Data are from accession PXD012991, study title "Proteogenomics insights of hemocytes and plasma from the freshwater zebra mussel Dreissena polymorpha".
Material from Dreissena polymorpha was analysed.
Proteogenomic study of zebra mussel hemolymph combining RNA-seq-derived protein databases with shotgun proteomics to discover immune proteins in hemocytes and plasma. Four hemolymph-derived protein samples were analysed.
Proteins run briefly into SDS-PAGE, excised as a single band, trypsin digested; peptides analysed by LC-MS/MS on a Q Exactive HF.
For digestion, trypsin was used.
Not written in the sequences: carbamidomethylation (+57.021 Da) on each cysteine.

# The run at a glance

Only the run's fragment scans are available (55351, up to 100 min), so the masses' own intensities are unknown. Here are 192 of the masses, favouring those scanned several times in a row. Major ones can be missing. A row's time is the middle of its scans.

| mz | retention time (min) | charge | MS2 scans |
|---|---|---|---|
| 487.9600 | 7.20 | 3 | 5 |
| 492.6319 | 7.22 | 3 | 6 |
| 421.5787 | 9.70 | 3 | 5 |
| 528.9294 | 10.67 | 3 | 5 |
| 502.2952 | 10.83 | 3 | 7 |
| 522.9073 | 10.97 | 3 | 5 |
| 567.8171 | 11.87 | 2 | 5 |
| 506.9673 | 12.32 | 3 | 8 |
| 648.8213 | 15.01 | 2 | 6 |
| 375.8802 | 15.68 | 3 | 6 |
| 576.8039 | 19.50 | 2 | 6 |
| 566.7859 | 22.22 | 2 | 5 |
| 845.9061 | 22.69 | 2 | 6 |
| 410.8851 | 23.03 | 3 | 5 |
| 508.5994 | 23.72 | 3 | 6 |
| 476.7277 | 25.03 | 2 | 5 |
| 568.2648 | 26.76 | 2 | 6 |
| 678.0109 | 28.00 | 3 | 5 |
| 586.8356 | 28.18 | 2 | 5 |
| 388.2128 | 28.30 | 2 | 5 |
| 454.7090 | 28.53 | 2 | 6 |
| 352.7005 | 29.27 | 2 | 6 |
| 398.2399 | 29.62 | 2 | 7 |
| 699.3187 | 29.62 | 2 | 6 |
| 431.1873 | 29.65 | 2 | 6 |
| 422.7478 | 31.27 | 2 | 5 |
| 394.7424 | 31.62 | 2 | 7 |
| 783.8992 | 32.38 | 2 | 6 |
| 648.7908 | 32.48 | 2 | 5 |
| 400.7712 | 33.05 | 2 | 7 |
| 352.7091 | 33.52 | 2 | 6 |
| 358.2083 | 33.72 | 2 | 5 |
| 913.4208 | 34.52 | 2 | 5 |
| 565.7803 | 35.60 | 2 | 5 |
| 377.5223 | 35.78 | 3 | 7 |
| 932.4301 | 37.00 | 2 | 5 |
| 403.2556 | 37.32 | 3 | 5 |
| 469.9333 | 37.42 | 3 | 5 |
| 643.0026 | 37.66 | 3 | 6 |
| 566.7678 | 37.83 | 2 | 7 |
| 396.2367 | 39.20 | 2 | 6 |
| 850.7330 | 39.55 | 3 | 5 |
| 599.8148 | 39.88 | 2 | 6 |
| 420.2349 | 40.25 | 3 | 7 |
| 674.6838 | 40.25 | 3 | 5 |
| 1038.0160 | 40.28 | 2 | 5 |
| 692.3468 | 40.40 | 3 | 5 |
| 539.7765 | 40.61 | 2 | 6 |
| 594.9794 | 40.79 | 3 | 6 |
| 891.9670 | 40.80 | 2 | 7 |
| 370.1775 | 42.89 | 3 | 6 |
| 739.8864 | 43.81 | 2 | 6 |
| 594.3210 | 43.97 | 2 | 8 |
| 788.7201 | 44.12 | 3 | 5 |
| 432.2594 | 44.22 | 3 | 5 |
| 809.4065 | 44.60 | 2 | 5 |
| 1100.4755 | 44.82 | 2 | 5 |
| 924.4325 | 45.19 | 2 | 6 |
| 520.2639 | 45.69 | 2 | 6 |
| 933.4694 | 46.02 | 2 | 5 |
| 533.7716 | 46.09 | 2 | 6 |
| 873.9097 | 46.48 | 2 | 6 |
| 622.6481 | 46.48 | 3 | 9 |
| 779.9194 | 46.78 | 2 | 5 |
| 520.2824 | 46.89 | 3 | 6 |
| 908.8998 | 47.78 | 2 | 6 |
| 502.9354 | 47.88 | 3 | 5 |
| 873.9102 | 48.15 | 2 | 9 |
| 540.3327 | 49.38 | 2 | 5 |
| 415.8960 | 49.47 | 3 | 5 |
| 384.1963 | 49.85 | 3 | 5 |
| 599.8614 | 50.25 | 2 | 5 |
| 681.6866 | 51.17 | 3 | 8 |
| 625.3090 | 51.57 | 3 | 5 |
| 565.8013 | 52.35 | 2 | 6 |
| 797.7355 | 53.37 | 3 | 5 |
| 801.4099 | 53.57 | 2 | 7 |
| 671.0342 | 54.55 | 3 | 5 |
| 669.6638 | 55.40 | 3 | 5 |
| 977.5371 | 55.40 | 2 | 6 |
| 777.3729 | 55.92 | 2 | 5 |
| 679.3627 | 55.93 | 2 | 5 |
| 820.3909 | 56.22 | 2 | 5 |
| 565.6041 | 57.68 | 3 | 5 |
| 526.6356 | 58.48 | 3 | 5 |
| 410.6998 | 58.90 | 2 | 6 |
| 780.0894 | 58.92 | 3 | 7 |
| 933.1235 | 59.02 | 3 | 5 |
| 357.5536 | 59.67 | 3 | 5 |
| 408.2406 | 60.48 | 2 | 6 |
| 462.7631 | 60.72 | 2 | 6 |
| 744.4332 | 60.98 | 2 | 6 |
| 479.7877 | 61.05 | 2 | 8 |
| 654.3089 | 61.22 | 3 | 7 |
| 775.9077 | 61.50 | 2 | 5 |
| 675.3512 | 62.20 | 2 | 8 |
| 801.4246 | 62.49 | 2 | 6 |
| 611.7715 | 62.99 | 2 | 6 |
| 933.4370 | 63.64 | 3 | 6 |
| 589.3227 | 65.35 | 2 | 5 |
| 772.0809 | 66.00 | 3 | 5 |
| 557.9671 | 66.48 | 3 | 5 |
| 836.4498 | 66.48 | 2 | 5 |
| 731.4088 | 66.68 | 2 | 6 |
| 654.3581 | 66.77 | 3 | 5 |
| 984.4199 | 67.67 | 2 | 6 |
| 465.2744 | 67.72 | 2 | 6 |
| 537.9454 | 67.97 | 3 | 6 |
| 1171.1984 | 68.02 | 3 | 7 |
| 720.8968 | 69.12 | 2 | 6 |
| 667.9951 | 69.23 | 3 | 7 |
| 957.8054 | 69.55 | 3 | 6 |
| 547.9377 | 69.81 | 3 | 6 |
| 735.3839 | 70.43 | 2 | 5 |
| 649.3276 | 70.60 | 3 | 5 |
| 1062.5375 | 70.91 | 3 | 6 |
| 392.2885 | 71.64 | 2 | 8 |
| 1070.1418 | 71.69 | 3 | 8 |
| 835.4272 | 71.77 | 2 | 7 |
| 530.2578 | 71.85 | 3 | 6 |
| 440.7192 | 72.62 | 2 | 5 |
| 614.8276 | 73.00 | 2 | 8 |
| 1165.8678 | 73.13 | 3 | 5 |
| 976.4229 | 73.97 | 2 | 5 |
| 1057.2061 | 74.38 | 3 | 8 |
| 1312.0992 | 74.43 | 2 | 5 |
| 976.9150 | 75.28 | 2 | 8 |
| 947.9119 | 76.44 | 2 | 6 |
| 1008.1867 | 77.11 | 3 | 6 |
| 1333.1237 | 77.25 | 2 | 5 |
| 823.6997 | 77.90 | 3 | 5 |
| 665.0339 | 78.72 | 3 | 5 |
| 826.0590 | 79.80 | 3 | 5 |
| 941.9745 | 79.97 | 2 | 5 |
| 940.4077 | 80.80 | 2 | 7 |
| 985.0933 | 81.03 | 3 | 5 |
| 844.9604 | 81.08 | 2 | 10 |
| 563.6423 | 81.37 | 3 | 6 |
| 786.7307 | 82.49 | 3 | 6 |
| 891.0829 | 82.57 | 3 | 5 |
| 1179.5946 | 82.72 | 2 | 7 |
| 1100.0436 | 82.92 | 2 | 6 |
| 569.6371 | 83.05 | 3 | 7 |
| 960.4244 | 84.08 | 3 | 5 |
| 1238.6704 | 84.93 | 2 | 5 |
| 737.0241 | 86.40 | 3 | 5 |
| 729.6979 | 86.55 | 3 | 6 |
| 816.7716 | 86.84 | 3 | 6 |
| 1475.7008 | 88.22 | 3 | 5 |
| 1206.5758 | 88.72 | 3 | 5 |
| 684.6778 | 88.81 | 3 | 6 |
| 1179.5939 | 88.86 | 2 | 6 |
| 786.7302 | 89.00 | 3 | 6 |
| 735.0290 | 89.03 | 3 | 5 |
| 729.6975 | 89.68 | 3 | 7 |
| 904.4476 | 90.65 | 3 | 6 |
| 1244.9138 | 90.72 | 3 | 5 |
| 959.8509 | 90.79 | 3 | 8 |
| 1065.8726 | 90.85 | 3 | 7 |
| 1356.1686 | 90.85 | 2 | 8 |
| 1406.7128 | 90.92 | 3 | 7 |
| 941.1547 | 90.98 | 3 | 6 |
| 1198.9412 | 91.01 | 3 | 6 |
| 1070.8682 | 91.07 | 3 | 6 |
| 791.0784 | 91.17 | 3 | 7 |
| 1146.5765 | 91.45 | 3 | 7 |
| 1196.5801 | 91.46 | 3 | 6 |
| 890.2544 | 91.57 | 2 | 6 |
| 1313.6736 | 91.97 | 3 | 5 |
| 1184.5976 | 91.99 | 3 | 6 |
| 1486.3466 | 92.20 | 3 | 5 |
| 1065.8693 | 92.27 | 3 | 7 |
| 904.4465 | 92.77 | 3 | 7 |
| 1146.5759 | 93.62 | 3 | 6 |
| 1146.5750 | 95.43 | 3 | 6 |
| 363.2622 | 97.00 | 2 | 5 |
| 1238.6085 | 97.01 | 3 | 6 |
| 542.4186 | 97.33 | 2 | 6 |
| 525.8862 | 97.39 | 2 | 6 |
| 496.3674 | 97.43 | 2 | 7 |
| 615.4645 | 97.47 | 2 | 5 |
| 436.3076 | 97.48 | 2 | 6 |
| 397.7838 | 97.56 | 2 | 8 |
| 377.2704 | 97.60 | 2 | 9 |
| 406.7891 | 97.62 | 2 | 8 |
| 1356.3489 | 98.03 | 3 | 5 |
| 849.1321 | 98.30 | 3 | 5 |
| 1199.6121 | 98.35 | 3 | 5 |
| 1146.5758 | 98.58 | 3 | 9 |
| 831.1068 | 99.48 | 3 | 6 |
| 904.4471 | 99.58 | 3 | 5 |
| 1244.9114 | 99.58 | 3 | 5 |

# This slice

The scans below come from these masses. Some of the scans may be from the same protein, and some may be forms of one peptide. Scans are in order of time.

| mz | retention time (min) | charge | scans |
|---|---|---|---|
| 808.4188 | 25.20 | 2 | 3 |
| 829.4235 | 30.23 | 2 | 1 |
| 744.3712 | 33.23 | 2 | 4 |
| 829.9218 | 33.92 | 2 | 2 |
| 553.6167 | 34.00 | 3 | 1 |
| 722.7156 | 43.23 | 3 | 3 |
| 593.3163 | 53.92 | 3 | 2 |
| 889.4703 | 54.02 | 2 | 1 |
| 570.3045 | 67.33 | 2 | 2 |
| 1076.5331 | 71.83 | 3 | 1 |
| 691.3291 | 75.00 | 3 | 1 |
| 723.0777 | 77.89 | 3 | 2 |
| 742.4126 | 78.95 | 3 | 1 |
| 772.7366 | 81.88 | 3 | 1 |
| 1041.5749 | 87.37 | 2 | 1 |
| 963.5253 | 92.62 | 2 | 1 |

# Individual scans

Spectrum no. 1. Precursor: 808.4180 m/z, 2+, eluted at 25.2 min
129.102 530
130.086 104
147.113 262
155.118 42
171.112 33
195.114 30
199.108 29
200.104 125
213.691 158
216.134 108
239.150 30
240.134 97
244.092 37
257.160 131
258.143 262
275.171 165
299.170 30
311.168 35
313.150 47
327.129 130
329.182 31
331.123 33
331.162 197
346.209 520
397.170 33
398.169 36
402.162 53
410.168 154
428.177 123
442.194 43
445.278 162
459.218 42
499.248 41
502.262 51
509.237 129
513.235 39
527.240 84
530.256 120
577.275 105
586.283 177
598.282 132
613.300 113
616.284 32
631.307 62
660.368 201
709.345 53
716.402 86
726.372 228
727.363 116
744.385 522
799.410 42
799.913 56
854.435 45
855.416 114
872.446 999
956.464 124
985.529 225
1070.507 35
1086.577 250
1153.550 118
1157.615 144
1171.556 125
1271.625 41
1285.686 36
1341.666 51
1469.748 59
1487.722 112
Fragment ions: 147.11 is y1+; 275.17 is y2+; 346.21 is y3+; 445.28 is y4+; 660.37 is y6+; 872.45 is y8+; 985.53 is y9+; 1086.58 is y10+; 1157.62 is y11+; 1285.69 is y12+; 1487.72 is y14+; 216.13 is b2+; 331.16 is b3+; 459.22 is b4+; 530.26 is b5+; 631.31 is b6+; 744.39 is b7+; 956.46 is b9+; 1070.51 is b10+; 1171.56 is b11+; 586.28 is b11++; 1341.67 is b13+; 129.10 is y1-H2O+; 130.09 is y1-NH3+; 257.16 is y2-H2O+; 258.14 is y2-NH3+; 329.18 is y3-NH3+; 854.44 is y8-H2O+; 855.42 is y8-NH3+; 199.11 is b2-NH3+; 313.15 is b3-H2O+; 442.19 is b4-NH3+; 513.24 is b5-NH3+; 613.30 is b6-H2O+; 726.37 is b7-H2O+; 727.36 is b7-NH3+; 527.24 is b10-NH3++; 1153.55 is b11-H2O+; 577.28 is b11-H2O++; 502.26 is a5+; 799.41 is prec-H2O++; 799.91 is prec-NH3++; 171.11 is internal VA; 200.10 is internal QA; 244.09 is internal DQ; 299.17 is internal VAQ; 327.13 is internal PDN; 331.12 is internal SDQ; 402.16 is internal SDQA; 428.18 is internal PDNT; 598.28 is internal PDNTVA
Proposed peptide: KSDQATLPDNTVAQK, 99%

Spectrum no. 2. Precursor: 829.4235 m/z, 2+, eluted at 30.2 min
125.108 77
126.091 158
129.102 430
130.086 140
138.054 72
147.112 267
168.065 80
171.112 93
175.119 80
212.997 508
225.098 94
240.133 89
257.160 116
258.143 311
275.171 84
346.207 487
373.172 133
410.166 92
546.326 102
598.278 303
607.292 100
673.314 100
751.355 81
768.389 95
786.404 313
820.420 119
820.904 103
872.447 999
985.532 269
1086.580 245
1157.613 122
Compared with scan 1, this peptide measures about 42.01 Da heavier. Recurring here: scan 1's y1+, y2+, y3+, y8+, y9+, y10+ and y11+. Moved by the same mass, divided by the ion's charge: scan 1's b2+ to 258.14, b3+ to 373.17, b6+ to 673.31, b7+ to 786.40, b11++ to 607.29.
Fragment ions: 147.11 is y1+; 275.17 is y2+; 346.21 is y3+; 546.33 is y5+; 872.45 is y8+; 985.53 is y9+; 1086.58 is y10+; 1157.61 is y11+; 171.11 is b1+; 258.14 is b2+; 373.17 is b3+; 673.31 is b6+; 786.40 is b7+; 607.29 is b11++; 129.10 is y1-H2O+; 130.09 is y1-NH3+; 257.16 is y2-H2O+; 240.13 is b2-H2O+; 768.39 is b7-H2O+; 598.28 is b11-H2O++; 820.42 is prec-H2O++; 820.90 is prec-NH3++
Proposed peptide: (ac)-KSDQATLPDNTVAQK, 85%

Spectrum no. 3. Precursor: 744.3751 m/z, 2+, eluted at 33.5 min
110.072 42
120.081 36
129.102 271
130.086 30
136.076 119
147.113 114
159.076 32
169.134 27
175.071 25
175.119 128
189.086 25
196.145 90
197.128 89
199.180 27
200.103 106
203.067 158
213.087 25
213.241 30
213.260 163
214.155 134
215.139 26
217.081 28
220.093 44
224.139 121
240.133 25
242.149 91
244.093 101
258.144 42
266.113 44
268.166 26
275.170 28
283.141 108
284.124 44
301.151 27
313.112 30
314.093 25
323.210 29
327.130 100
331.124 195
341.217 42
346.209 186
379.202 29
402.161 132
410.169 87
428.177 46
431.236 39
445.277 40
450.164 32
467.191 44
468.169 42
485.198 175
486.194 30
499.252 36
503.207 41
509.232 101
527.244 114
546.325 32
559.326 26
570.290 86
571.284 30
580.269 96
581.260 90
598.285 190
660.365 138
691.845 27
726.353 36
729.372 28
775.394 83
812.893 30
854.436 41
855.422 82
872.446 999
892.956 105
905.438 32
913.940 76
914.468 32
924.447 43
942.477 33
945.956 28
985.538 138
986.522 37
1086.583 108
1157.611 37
Relative to scan 1, this peptide measures about 128.09 Da lighter. Recurring here: that scan's y2+, y3+, y4+, y6+, y8+, y9+, y10+ and y11+. Shifted by that mass: that scan's b4+ to 331.12 (b3+ here), b5+ to 402.16 (b4+ here).
Fragment ions: 147.11 is y1+; 275.17 is y2+; 346.21 is y3+; 445.28 is y4+; 546.33 is y5+; 660.37 is y6+; 775.39 is y7+; 872.45 is y8+; 985.54 is y9+; 1086.58 is y10+; 1157.61 is y11+; 203.07 is b2+; 331.12 is b3+; 402.16 is b4+; 503.21 is b5+; 129.10 is y1-H2O+; 130.09 is y1-NH3+; 258.14 is y2-NH3+; 379.20 is y7-H2O++; 854.44 is y8-H2O+; 855.42 is y8-NH3+; 691.85 is y13-H2O++; 313.11 is b3-H2O+; 314.09 is b3-NH3+; 485.20 is b5-H2O+; 598.29 is b6-H2O+; 175.07 is a2+; 197.13 is internal TL-H2O; 200.10 is internal QA; 213.09 is internal PD; 215.14 is internal TL; 244.09 is internal DQ; 283.14 is internal QAT-H2O; 301.15 is internal QAT; 327.13 is internal PDN; 428.18 is internal PDNT; 527.24 is internal PDNTV
Proposed peptide: SDQATLPDNTVAQK, 90%

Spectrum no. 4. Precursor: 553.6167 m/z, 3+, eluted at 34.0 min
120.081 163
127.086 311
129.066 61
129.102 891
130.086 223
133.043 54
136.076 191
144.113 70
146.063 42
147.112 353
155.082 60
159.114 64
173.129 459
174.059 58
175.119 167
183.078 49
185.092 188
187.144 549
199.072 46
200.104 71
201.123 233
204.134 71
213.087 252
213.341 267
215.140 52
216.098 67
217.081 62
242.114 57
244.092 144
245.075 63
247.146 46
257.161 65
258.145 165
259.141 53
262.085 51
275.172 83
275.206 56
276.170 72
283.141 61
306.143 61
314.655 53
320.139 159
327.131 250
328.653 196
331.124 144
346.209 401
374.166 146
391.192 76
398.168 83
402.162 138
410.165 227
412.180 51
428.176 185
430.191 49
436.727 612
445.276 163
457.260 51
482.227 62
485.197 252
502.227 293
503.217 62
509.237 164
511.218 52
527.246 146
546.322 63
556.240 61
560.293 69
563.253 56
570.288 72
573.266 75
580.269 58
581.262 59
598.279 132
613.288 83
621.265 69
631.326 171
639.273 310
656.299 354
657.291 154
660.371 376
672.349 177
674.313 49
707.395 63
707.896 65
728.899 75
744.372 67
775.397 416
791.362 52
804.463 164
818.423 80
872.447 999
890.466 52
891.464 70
Fragment ions: 147.11 is y1+; 275.17 is y2+; 346.21 is y3+; 445.28 is y4+; 546.32 is y5+; 660.37 is y6+; 775.40 is y7+; 872.45 is y8+; 436.73 is y8++; 744.37 is y14++; 259.14 is b2+; 374.17 is b3+; 502.23 is b4+; 573.27 is b5+; 674.31 is b6+; 129.10 is y1-H2O+; 130.09 is y1-NH3+; 257.16 is y2-H2O+; 258.15 is y2-NH3+; 242.11 is b2-NH3+; 485.20 is b4-NH3+; 556.24 is b5-NH3+; 656.30 is b6-H2O+; 657.29 is b6-NH3+; 328.65 is b6-H2O++; 144.11 is a1+; 327.13 is internal PDN; 331.12 is internal SDQ; 402.16 is internal SDQA; 428.18 is internal PDNT; 430.19 is internal DNTV; 527.25 is internal PDNTV
Proposed peptide: (carb)-KSDQATLPDNTVAQK, 45%; alternatively K(carb)SDQATLPDNTVAQK, 45%
These differ only in where the modification sits.

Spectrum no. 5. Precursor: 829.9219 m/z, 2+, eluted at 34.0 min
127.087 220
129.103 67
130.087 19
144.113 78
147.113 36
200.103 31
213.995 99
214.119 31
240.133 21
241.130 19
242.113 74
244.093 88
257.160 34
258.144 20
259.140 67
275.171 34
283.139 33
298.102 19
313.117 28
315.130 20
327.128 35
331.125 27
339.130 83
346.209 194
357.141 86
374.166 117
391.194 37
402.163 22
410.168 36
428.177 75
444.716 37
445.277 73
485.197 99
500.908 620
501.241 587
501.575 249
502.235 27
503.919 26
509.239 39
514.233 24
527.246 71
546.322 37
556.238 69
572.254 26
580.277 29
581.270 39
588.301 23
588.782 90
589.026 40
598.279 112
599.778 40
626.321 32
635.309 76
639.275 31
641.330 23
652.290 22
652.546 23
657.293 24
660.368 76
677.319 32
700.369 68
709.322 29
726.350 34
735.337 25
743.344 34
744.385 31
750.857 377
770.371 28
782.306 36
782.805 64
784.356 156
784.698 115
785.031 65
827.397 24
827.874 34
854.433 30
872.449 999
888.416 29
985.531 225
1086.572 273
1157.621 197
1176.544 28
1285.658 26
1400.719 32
Relative to scan 1, this peptide measures about 43.01 Da heavier. The peaks in common include that scan's y3+, y4+, y6+, y8+, y9+, y10+, y11+ and y12+. Moved by the same mass: scan 1's b2+ to 259.14, b3+ to 374.17, b4+ to 502.24.
Fragment ions: 147.11 is y1+; 275.17 is y2+; 346.21 is y3+; 445.28 is y4+; 546.32 is y5+; 660.37 is y6+; 872.45 is y8+; 985.53 is y9+; 1086.57 is y10+; 1157.62 is y11+; 1285.66 is y12+; 1400.72 is y13+; 744.39 is y14++; 259.14 is b2+; 374.17 is b3+; 502.24 is b4+; 129.10 is y1-H2O+; 130.09 is y1-NH3+; 257.16 is y2-H2O+; 258.14 is y2-NH3+; 854.43 is y8-H2O+; 241.13 is b2-H2O+; 242.11 is b2-NH3+; 357.14 is b3-NH3+; 485.20 is b4-NH3+; 556.24 is b5-NH3+; 657.29 is b6-NH3+; 770.37 is b7-NH3+; 144.11 is a1+; 200.10 is internal QA; 244.09 is internal DQ; 313.12 is internal SDQ-H2O; 315.13 is internal DQA; 327.13 is internal PDN; 331.13 is internal SDQ; 402.16 is internal SDQA; 428.18 is internal PDNT; 527.25 is internal PDNTV
Proposed peptide: K(carb)SDQATLPDNTVAQK, 90%

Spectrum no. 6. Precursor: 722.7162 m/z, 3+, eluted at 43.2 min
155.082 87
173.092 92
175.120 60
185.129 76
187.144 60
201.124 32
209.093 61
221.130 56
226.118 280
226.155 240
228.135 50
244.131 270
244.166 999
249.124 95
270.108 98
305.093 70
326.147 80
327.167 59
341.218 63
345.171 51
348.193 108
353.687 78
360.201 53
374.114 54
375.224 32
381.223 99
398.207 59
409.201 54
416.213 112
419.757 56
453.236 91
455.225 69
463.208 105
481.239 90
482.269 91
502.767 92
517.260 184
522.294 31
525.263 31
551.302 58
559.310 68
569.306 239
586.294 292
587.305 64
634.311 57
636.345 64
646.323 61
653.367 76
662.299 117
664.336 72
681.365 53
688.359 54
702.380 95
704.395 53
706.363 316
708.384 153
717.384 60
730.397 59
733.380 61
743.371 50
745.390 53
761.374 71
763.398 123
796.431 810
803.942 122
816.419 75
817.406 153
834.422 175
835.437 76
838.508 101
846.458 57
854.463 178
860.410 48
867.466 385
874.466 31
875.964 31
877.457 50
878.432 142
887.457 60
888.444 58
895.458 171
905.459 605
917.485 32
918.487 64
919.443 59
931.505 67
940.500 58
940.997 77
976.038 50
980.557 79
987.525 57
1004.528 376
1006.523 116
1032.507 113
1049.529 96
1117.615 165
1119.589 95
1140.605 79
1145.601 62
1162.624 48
Fragment ions: 244.17 is y2+; 381.22 is y3+; 482.27 is y4+; 569.31 is y5+; 706.36 is y6+; 353.69 is y6++; 834.42 is y7+; 905.46 is y8+; 453.24 is y8++; 1004.53 is y9+; 502.77 is y9++; 1117.62 is y10+; 559.31 is y10++; 702.38 is y12++; 875.96 is y15++; 173.09 is b2+; 416.21 is b4+; 517.26 is b5+; 664.34 is b6+; 763.40 is b7+; 878.43 is b8+; 1049.53 is b9+; 525.26 is b9++; 1162.62 is b10+; 226.16 is y2-H2O+; 551.30 is y5-H2O+; 688.36 is y6-H2O+; 345.17 is y6-NH3++; 816.42 is y7-H2O+; 817.41 is y7-NH3+; 409.20 is y7-NH3++; 887.46 is y8-H2O+; 888.44 is y8-NH3+; 636.35 is y11-NH3++; 867.47 is y15-NH3++; 931.51 is y16-NH3++; 155.08 is b2-H2O+; 270.11 is b3-H2O+; 398.21 is b4-H2O+; 646.32 is b6-H2O+; 745.39 is b7-H2O+; 860.41 is b8-H2O+; 1032.51 is b9-NH3+; 1145.60 is b10-NH3+; 221.13 is internal TF-CO; 244.13 is internal DK; 249.12 is internal TF; 326.15 is internal HST; 348.19 is internal TFV; 463.21 is internal HSTH
Proposed peptide: ATDKTFVDK(carb)LVAQHSTHPK, 90%

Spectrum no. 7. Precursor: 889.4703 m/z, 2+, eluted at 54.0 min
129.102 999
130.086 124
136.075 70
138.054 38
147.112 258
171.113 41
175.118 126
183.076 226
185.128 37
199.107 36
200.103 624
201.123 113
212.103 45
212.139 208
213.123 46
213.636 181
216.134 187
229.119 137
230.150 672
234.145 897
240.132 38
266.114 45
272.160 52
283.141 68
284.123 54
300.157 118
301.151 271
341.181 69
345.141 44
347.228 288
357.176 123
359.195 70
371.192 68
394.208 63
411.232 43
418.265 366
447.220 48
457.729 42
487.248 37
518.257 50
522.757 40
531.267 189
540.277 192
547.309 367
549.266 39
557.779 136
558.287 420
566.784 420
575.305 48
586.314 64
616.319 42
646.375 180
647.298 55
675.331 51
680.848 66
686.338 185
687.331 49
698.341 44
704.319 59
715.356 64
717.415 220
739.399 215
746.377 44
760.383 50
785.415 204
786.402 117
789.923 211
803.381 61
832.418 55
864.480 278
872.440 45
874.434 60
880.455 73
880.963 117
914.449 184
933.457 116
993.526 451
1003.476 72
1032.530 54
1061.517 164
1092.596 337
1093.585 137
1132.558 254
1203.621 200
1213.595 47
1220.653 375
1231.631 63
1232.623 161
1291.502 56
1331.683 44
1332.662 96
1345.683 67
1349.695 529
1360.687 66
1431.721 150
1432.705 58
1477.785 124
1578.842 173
Fragment ions: 147.11 is y1+; 234.15 is y2+; 347.23 is y3+; 418.27 is y4+; 547.31 is y5+; 646.38 is y6+; 717.42 is y7+; 864.48 is y8+; 993.53 is y9+; 1092.60 is y10+; 1220.65 is y11+; 1349.70 is y12+; 1477.79 is y13+; 739.40 is y13++; 1578.84 is y14+; 789.92 is y14++; 200.10 is b2+; 301.15 is b3+; 558.29 is b5+; 686.34 is b6+; 785.42 is b7+; 914.45 is b8+; 457.73 is b8++; 1061.52 is b9+; 531.27 is b9++; 1132.56 is b10+; 566.78 is b10++; 1231.63 is b11+; 616.32 is b11++; 1360.69 is b12+; 680.85 is b12++; 1431.72 is b13+; 129.10 is y1-H2O+; 130.09 is y1-NH3+; 216.13 is y2-H2O+; 1203.62 is y11-NH3+; 1331.68 is y12-H2O+; 1332.66 is y12-NH3+; 183.08 is b2-NH3+; 283.14 is b3-H2O+; 284.12 is b3-NH3+; 411.23 is b4-H2O+; 540.28 is b5-H2O+; 522.76 is b9-NH3++; 557.78 is b10-H2O++; 880.46 is prec-H2O++; 880.96 is prec-NH3++; 171.11 is internal AV; 185.13 is internal AI; 201.12 is internal IS; 212.14 is internal TK-H2O; 229.12 is internal VE; 230.15 is internal TK; 272.16 is internal AIS; 300.16 is internal AVE; 341.18 is internal TKE-H2O; 357.18 is internal EQV; 359.20 is internal TKE; 371.19 is internal AVEA; 447.22 is internal VEFA; 487.25 is internal QTKE
Proposed peptide: AQTKEQVEFAVEAISK, 99%

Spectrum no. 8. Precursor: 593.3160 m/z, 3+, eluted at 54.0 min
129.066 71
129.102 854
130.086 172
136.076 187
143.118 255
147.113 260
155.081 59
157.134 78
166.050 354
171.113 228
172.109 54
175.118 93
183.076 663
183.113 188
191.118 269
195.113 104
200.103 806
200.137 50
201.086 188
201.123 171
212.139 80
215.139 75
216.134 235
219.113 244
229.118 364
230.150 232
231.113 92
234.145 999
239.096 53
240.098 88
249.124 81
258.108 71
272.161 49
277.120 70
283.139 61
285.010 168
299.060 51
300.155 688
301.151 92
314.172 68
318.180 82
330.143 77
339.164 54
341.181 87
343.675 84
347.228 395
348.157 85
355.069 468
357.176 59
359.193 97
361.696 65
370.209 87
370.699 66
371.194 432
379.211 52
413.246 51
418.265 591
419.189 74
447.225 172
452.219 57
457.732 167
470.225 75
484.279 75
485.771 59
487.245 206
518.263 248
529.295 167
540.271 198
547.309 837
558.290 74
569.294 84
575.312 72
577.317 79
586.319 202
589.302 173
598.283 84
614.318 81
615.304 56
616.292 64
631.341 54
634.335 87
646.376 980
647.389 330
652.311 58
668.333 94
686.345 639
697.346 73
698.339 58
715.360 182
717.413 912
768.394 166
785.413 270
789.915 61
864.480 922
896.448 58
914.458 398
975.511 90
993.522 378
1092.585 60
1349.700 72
The same neutral mass as scan 7, at another charge and at about the same time. The peaks in common include scan 7's y5+, y6+, y7+, y8+, y9+, y10+, y12+ and y14++.
Fragment ions: 147.11 is y1+; 234.15 is y2+; 347.23 is y3+; 418.27 is y4+; 547.31 is y5+; 646.38 is y6+; 717.41 is y7+; 864.48 is y8+; 993.52 is y9+; 1092.59 is y10+; 1349.70 is y12+; 789.92 is y14++; 200.10 is b2+; 301.15 is b3+; 558.29 is b5+; 686.35 is b6+; 343.68 is b6++; 785.41 is b7+; 914.46 is b8+; 457.73 is b8++; 129.10 is y1-H2O+; 130.09 is y1-NH3+; 216.13 is y2-H2O+; 201.12 is y4-NH3++; 529.30 is y5-H2O+; 975.51 is y9-H2O+; 183.08 is b2-NH3+; 283.14 is b3-H2O+; 540.27 is b5-H2O+; 668.33 is b6-H2O+; 768.39 is b7-NH3+; 896.45 is b8-H2O+; 172.11 is a2+; 143.12 is internal AV-CO; 171.11 is internal AV; 191.12 is internal FA-CO; 201.09 is internal EA; 212.14 is internal TK-H2O; 219.11 is internal FA; 229.12 is internal VE; 230.15 is internal TK; 240.10 is internal EQ-H2O; 249.12 is internal EF-CO; 258.11 is internal EQ; 272.16 is internal AIS; 277.12 is internal EF; 300.16 is internal AVE; 314.17 is internal EAI; 318.18 is internal FAV; 330.14 is internal EFA-H2O; 339.16 is internal EQV-H2O; 341.18 is internal TKE-H2O; 348.16 is internal EFA; 357.18 is internal EQV; 359.19 is internal TKE; 371.19 is internal AVEA; 447.23 is internal VEFA
Proposed peptide: AQTKEQVEFAVEAISK, 99%

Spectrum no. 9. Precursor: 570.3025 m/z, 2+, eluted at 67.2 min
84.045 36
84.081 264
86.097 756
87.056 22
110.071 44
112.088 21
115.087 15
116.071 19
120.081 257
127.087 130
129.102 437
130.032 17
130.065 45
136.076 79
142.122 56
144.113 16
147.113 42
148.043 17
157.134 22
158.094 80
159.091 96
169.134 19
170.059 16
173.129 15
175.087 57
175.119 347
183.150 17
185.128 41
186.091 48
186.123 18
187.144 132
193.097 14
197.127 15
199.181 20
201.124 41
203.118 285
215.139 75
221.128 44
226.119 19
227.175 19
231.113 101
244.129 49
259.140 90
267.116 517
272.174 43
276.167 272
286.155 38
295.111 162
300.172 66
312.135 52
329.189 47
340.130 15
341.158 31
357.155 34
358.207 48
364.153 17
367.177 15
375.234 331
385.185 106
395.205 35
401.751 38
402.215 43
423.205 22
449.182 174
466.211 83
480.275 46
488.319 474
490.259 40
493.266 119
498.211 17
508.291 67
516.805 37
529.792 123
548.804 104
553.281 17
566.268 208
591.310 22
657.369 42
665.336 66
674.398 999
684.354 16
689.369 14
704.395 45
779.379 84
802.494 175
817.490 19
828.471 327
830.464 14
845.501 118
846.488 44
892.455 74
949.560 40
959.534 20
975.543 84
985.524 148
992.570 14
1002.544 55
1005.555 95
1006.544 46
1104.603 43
Fragment ions: 175.12 is y1+; 276.17 is y2+; 375.23 is y3+; 488.32 is y4+; 674.40 is y5+; 845.50 is y6+; 992.57 is y7+; 295.11 is b2+; 466.21 is b3+; 158.09 is y1-NH3+; 259.14 is y2-NH3+; 358.21 is y3-NH3+; 657.37 is y5-NH3+; 329.19 is y5-NH3++; 828.47 is y6-NH3+; 975.54 is y7-NH3+; 231.11 is b2-CH4SO+; 402.22 is b3-CH4SO+; 449.18 is b3-NH3+; 267.12 is a2+; 173.13 is internal VT-CO; 201.12 is internal VT; 272.17 is internal WL-CO; 300.17 is internal WL; 86.10 is immonium L/I; 112.09 is immonium R-NH3; 120.08 is immonium F; 159.09 is immonium W
Proposed peptide: M(ox)FK(carb)WLVTR, 90%

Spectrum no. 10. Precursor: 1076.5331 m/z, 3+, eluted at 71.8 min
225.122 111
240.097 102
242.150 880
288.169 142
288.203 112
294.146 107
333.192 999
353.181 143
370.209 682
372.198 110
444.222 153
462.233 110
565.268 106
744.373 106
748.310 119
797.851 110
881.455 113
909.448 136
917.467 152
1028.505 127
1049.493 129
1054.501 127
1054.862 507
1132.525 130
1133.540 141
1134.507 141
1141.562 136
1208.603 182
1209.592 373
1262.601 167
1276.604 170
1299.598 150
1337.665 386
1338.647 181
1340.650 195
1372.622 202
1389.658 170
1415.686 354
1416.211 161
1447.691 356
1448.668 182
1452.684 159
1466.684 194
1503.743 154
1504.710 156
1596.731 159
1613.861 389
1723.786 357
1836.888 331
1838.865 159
Fragment ions: 333.19 is y2+; 462.23 is y3+; 917.47 is y7+; 1208.60 is y9+; 1337.67 is y10+; 1466.68 is y11+; 1723.79 is y13+; 1836.89 is y14+; 242.15 is b2+; 370.21 is b3+; 881.46 is b7+; 565.27 is b9++; 1276.60 is b10+; 444.22 is y3-H2O+; 1028.51 is y8-NH3+; 1448.67 is y11-H2O+; 225.12 is b2-NH3+; 353.18 is b3-NH3+
Proposed peptide: LQQLFNHTM(ox)FILEQEEYQREGIEWK via the M+2 peak, 98%

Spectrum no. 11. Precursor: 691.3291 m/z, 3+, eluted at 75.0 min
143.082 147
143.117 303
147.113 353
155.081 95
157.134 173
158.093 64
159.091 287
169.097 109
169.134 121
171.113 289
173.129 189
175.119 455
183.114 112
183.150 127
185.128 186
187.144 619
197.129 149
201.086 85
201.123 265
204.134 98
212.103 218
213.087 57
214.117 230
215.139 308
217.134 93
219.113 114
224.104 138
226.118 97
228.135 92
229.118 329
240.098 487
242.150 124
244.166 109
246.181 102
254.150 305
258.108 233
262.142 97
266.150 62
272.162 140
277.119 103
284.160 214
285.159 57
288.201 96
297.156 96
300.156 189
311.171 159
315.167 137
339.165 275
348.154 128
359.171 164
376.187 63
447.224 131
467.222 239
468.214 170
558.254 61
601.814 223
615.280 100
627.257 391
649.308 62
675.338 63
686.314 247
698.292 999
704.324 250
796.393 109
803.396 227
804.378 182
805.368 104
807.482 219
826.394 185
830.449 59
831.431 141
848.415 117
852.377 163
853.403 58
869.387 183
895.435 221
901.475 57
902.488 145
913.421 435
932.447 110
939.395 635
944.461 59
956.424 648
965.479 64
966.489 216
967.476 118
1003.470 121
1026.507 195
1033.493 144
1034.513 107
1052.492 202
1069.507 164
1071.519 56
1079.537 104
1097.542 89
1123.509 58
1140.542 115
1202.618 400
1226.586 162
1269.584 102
Fragment ions: 175.12 is y1+; 467.22 is y3+; 627.26 is y4+; 698.29 is y5+; 869.39 is y6+; 956.42 is y7+; 1069.51 is y8+; 1140.54 is y9+; 1269.58 is y10+; 258.11 is b2+; 704.32 is b6+; 803.40 is b7+; 1003.47 is b9+; 158.09 is y1-NH3+; 939.40 is y7-NH3+; 1052.49 is y8-NH3+; 1123.51 is y9-NH3+; 240.10 is b2-H2O+; 339.17 is b3-H2O+; 468.21 is b4-H2O+; 615.28 is b5-H2O+; 686.31 is b6-H2O+; 254.15 is internal AIS-H2O; 272.16 is internal AIS; 300.16 is internal AVE; 348.15 is internal EFA; 376.19 is internal VEF; 447.22 is internal VEFA
Proposed peptide: EQVEFAVEAISK(carb)ACYER, 90%

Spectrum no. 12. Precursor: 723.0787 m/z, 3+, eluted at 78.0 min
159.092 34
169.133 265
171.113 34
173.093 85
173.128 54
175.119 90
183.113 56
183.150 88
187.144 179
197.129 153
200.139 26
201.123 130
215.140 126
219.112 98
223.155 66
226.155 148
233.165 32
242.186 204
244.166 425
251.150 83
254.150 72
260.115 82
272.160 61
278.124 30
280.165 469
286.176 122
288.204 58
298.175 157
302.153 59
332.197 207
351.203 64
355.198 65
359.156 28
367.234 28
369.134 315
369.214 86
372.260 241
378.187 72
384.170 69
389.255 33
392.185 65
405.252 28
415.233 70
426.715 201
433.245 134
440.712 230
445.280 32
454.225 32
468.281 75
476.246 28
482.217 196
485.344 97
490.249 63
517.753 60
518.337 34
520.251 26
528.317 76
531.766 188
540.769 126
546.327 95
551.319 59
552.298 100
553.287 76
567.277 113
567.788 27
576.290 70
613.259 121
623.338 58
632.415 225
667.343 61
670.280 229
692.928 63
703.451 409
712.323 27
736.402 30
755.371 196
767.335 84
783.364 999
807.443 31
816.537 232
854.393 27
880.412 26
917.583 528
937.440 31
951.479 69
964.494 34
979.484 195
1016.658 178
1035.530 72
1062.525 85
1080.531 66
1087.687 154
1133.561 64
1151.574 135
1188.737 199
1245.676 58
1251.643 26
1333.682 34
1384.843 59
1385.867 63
Fragment ions: 244.17 is y2+; 372.26 is y3+; 485.34 is y4+; 632.42 is y5+; 703.45 is y6+; 816.54 is y7+; 917.58 is y8+; 1016.66 is y9+; 1087.69 is y10+; 1188.74 is y11+; 1384.84 is y13+; 692.93 is y13++; 369.13 is b3+; 482.22 is b4+; 613.26 is b5+; 670.28 is b6+; 783.36 is b7+; 392.19 is b7++; 880.41 is b8+; 440.71 is b8++; 979.48 is b9+; 490.25 is b9++; 1080.53 is b10+; 540.77 is b10++; 1151.57 is b11+; 576.29 is b11++; 226.16 is y2-H2O+; 1062.53 is b10-H2O+; 531.77 is b10-H2O++; 1133.56 is b11-H2O+; 1333.68 is b13-H2O+; 667.34 is b13-H2O++; 454.23 is a4+; 755.37 is a7+; 169.13 is internal PV-CO; 171.11 is internal GL; 173.09 is internal TA; 173.13 is internal VT-CO; 183.11 is internal VT-H2O; 187.14 is internal TL-CO; 197.13 is internal PV; 201.12 is internal VT; 215.14 is internal TL; 219.11 is internal AF; 223.16 is internal HL-CO; 242.19 is internal LK; 251.15 is internal HL; 254.15 is internal VTA-H2O; 272.16 is internal VTA; 280.17 is internal PVT-H2O; 286.18 is internal TLA; 298.18 is internal PVT; 302.15 is internal LMG; 332.20 is internal LAF; 367.23 is internal GLPV; 369.21 is internal PVTA; 389.26 is internal FLK; 433.25 is internal TLAF; 445.28 is internal LAFL; 468.28 is internal PVTAV
Proposed peptide: ACHLMGLPVTAVTLAFLKPK, 99%

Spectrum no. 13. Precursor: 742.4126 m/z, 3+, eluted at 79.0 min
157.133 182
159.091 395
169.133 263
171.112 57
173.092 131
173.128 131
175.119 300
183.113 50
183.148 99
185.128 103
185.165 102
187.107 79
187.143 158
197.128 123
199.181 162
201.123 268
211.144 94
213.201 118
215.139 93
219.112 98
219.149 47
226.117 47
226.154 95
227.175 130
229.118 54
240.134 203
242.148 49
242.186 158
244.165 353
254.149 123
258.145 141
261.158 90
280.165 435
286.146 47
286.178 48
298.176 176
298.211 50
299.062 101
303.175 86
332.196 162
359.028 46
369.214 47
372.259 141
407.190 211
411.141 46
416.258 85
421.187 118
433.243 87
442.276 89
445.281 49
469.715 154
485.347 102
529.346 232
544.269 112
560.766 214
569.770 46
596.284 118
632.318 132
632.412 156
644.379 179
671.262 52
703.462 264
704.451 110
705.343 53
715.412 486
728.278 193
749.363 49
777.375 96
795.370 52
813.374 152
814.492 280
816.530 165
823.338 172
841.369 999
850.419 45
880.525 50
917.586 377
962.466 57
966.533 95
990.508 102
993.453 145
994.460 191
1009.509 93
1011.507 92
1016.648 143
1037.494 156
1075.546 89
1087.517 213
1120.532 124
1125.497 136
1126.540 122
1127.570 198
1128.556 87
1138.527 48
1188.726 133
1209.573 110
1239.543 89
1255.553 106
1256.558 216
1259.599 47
Fragment ions: 244.17 is y2+; 372.26 is y3+; 485.35 is y4+; 632.41 is y5+; 816.53 is y7+; 917.59 is y8+; 1016.65 is y9+; 1188.73 is y11+; 411.14 is b3+; 671.26 is b5+; 728.28 is b6+; 841.37 is b7+; 421.19 is b7++; 469.72 is b8++; 1037.49 is b9+; 1138.53 is b10+; 569.77 is b10++; 1209.57 is b11+; 705.34 is b13++; 226.15 is y2-H2O+; 777.38 is b7-CH4SO+; 1120.53 is b10-H2O+; 560.77 is b10-H2O++; 596.28 is b11-H2O++; 813.37 is a7+; 280.17 is internal PVT-H2O; 286.18 is internal TLA; 298.18 is internal PVT; 332.20 is internal LAF; 369.21 is internal PVTA; 433.24 is internal TLAF; 445.28 is internal LAFL
Proposed peptide: (ac)-ACHLM(ox)GLPVTAVTLAFLKPK, 35%

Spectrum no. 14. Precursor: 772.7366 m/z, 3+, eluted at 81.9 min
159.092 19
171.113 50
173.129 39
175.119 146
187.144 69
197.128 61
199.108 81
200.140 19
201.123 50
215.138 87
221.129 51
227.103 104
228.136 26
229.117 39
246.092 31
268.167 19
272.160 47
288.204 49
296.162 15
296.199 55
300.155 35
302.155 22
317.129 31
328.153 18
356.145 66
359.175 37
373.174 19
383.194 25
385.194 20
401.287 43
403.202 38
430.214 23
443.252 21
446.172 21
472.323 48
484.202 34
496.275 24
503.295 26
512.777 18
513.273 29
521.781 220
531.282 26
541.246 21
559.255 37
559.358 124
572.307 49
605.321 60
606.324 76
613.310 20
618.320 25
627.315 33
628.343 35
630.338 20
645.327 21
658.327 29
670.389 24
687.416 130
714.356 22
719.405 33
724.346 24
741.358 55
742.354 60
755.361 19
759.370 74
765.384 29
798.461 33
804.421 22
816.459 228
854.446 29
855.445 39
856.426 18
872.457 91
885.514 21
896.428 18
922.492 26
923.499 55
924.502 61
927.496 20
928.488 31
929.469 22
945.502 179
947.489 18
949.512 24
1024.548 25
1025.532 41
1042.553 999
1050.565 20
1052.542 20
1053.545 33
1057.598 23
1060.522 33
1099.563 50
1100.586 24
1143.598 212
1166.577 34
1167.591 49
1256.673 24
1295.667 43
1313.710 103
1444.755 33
Fragment ions: 175.12 is y1+; 288.20 is y2+; 401.29 is y3+; 472.32 is y4+; 559.36 is y5+; 687.42 is y6+; 816.46 is y7+; 945.50 is y8+; 1042.55 is y9+; 521.78 is y9++; 1143.60 is y10+; 572.31 is y10++; 1256.67 is y11+; 1313.71 is y12+; 1444.76 is y13+; 215.14 is b2+; 443.25 is b4+; 645.33 is b6+; 759.37 is b7+; 872.46 is b8+; 1060.52 is b10+; 670.39 is y6-NH3+; 927.50 is y8-H2O+; 1024.55 is y9-H2O+; 1025.53 is y9-NH3+; 512.78 is y9-H2O++; 513.27 is y9-NH3++; 714.36 is y13-NH3++; 197.13 is b2-H2O+; 296.20 is b3-H2O+; 496.28 is b5-H2O+; 627.32 is b6-H2O+; 741.36 is b7-H2O+; 742.35 is b7-NH3+; 854.45 is b8-H2O+; 187.14 is a2+; 171.11 is internal GI; 173.13 is internal TV-CO; 199.11 is internal TP; 200.14 is internal NI-CO; 201.12 is internal TV; 227.10 is internal PE; 228.14 is internal NI; 229.12 is internal VE; 246.09 is internal MN; 272.16 is internal GIT; 300.16 is internal VEA; 302.16 is internal IMG; 317.13 is internal AMN; 328.15 is internal TPE; 356.15 is internal PEE; 359.18 is internal MNI; 403.20 is internal MGIT; 430.21 is internal AMNI; 446.17 is internal EAMN; 484.20 is internal PEEQ
Proposed peptide: LTVEAMNIMGITPEEQSALLR, 99%

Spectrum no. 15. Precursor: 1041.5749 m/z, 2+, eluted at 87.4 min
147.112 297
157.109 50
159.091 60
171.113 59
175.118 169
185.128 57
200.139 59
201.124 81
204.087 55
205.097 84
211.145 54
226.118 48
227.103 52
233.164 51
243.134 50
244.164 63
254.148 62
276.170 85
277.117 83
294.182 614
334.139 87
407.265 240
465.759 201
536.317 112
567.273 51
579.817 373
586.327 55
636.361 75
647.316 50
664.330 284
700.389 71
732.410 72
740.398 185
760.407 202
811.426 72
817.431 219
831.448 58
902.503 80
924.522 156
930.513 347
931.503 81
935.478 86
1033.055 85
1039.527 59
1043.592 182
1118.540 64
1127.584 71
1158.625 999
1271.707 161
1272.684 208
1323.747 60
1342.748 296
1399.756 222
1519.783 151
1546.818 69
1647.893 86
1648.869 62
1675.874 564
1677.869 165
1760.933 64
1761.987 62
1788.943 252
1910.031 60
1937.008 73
Fragment ions: 147.11 is y1+; 294.18 is y2+; 407.27 is y3+; 536.32 is y4+; 740.40 is y6+; 811.43 is y7+; 924.52 is y8+; 1039.53 is y9+; 647.32 is b6+; 760.41 is b7+; 817.43 is b8+; 930.51 is b9+; 465.76 is b9++; 1043.59 is b10+; 1158.63 is b11+; 579.82 is b11++; 1271.71 is b12+; 636.36 is b12++; 1342.75 is b13+; 1399.76 is b14+; 700.39 is b14++; 1546.82 is b15+; 1675.87 is b16+; 1788.94 is b17+; 276.17 is y2-H2O+; 732.41 is a7+; 1033.06 is prec-NH3++; 171.11 is internal IG; 185.13 is internal IA; 205.10 is internal GF; 243.13 is internal EI; 277.12 is internal FE; 334.14 is internal GFE
Proposed peptide: RQGASFIGILDIAGFEIFK, 99%

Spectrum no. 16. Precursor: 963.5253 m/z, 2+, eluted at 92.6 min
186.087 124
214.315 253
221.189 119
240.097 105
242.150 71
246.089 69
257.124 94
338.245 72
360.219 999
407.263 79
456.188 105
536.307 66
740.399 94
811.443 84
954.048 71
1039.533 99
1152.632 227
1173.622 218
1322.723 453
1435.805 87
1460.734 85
Against scan 15, this peptide measures about 156.10 Da lighter. The peaks in common include that scan's y3+, y4+, y6+, y7+ and y9+.
Fragment ions: 407.26 is y3+; 536.31 is y4+; 740.40 is y6+; 811.44 is y7+; 1039.53 is y9+; 1152.63 is y10+; 1322.72 is y12+; 1435.81 is y13+; 186.09 is b2+; 257.12 is b3+; 240.10 is b3-NH3+; 242.15 is internal IAG
Proposed peptide: QGASFIGILDIAGFEIFK, 99%

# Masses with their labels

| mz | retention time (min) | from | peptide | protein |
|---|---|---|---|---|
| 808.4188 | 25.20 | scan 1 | KSDQATLPDNTVAQK | Myosin motor domain-containing protein (A0A9D4RDQ0) |
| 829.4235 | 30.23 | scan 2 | (ac)-KSDQATLPDNTVAQK | Myosin motor domain-containing protein (A0A9D4RDQ0) |
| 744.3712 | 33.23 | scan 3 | SDQATLPDNTVAQK | Myosin motor domain-containing protein (A0A9D4RDQ0) |
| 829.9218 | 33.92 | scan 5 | K(carb)SDQATLPDNTVAQK | Myosin motor domain-containing protein (A0A9D4RDQ0) |
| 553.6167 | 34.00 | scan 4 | (carb)-KSDQATLPDNTVAQK (site uncertain) | Myosin motor domain-containing protein (A0A9D4RDQ0) |
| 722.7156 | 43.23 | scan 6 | ATDKTFVDK(carb)LVAQHSTHPK | Myosin motor domain-containing protein (A0A9D4RDQ0) |
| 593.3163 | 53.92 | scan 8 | AQTKEQVEFAVEAISK | Myosin motor domain-containing protein (A0A9D4RDQ0) |
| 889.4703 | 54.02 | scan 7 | AQTKEQVEFAVEAISK | Myosin motor domain-containing protein (A0A9D4RDQ0) |
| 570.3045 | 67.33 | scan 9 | M(ox)FK(carb)WLVTR | Myosin motor domain-containing protein (A0A9D4RDQ0) |
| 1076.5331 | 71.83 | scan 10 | LQQLFNHTM(ox)FILEQEEYQREGIEWK via the M+2 peak | Myosin motor domain-containing protein (A0A9D4RDQ0) |
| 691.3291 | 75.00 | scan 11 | EQVEFAVEAISK(carb)ACYER | Myosin motor domain-containing protein (A0A9D4RDQ0) |
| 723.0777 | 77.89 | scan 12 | ACHLMGLPVTAVTLAFLKPK | Myosin motor domain-containing protein (A0A9D4RDQ0) |
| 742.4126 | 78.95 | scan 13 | (ac)-ACHLM(ox)GLPVTAVTLAFLKPK (only a guess) | Myosin motor domain-containing protein (A0A9D4RDQ0), if the peptide is right |
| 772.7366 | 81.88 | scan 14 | LTVEAMNIMGITPEEQSALLR | Myosin motor domain-containing protein (A0A9D4RDQ0) |
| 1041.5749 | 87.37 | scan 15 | RQGASFIGILDIAGFEIFK | Myosin motor domain-containing protein (A0A9D4RDQ0) |
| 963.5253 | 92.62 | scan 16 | QGASFIGILDIAGFEIFK | Myosin motor domain-containing protein (A0A9D4RDQ0) |

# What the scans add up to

- Scans 1, 2, 3, 4, 5, 6, 7, 8, 9, 10, 11, 12, 14, 15 and 16: 11 peptides of Myosin motor domain-containing protein (DPMN_026642, A0A9D4RDQ0). These scans cover residues 229-249, 267-301, 312-340, 350-368, 384-408 and 442-460 of its 1856 residues. Scan 13 may belong here too.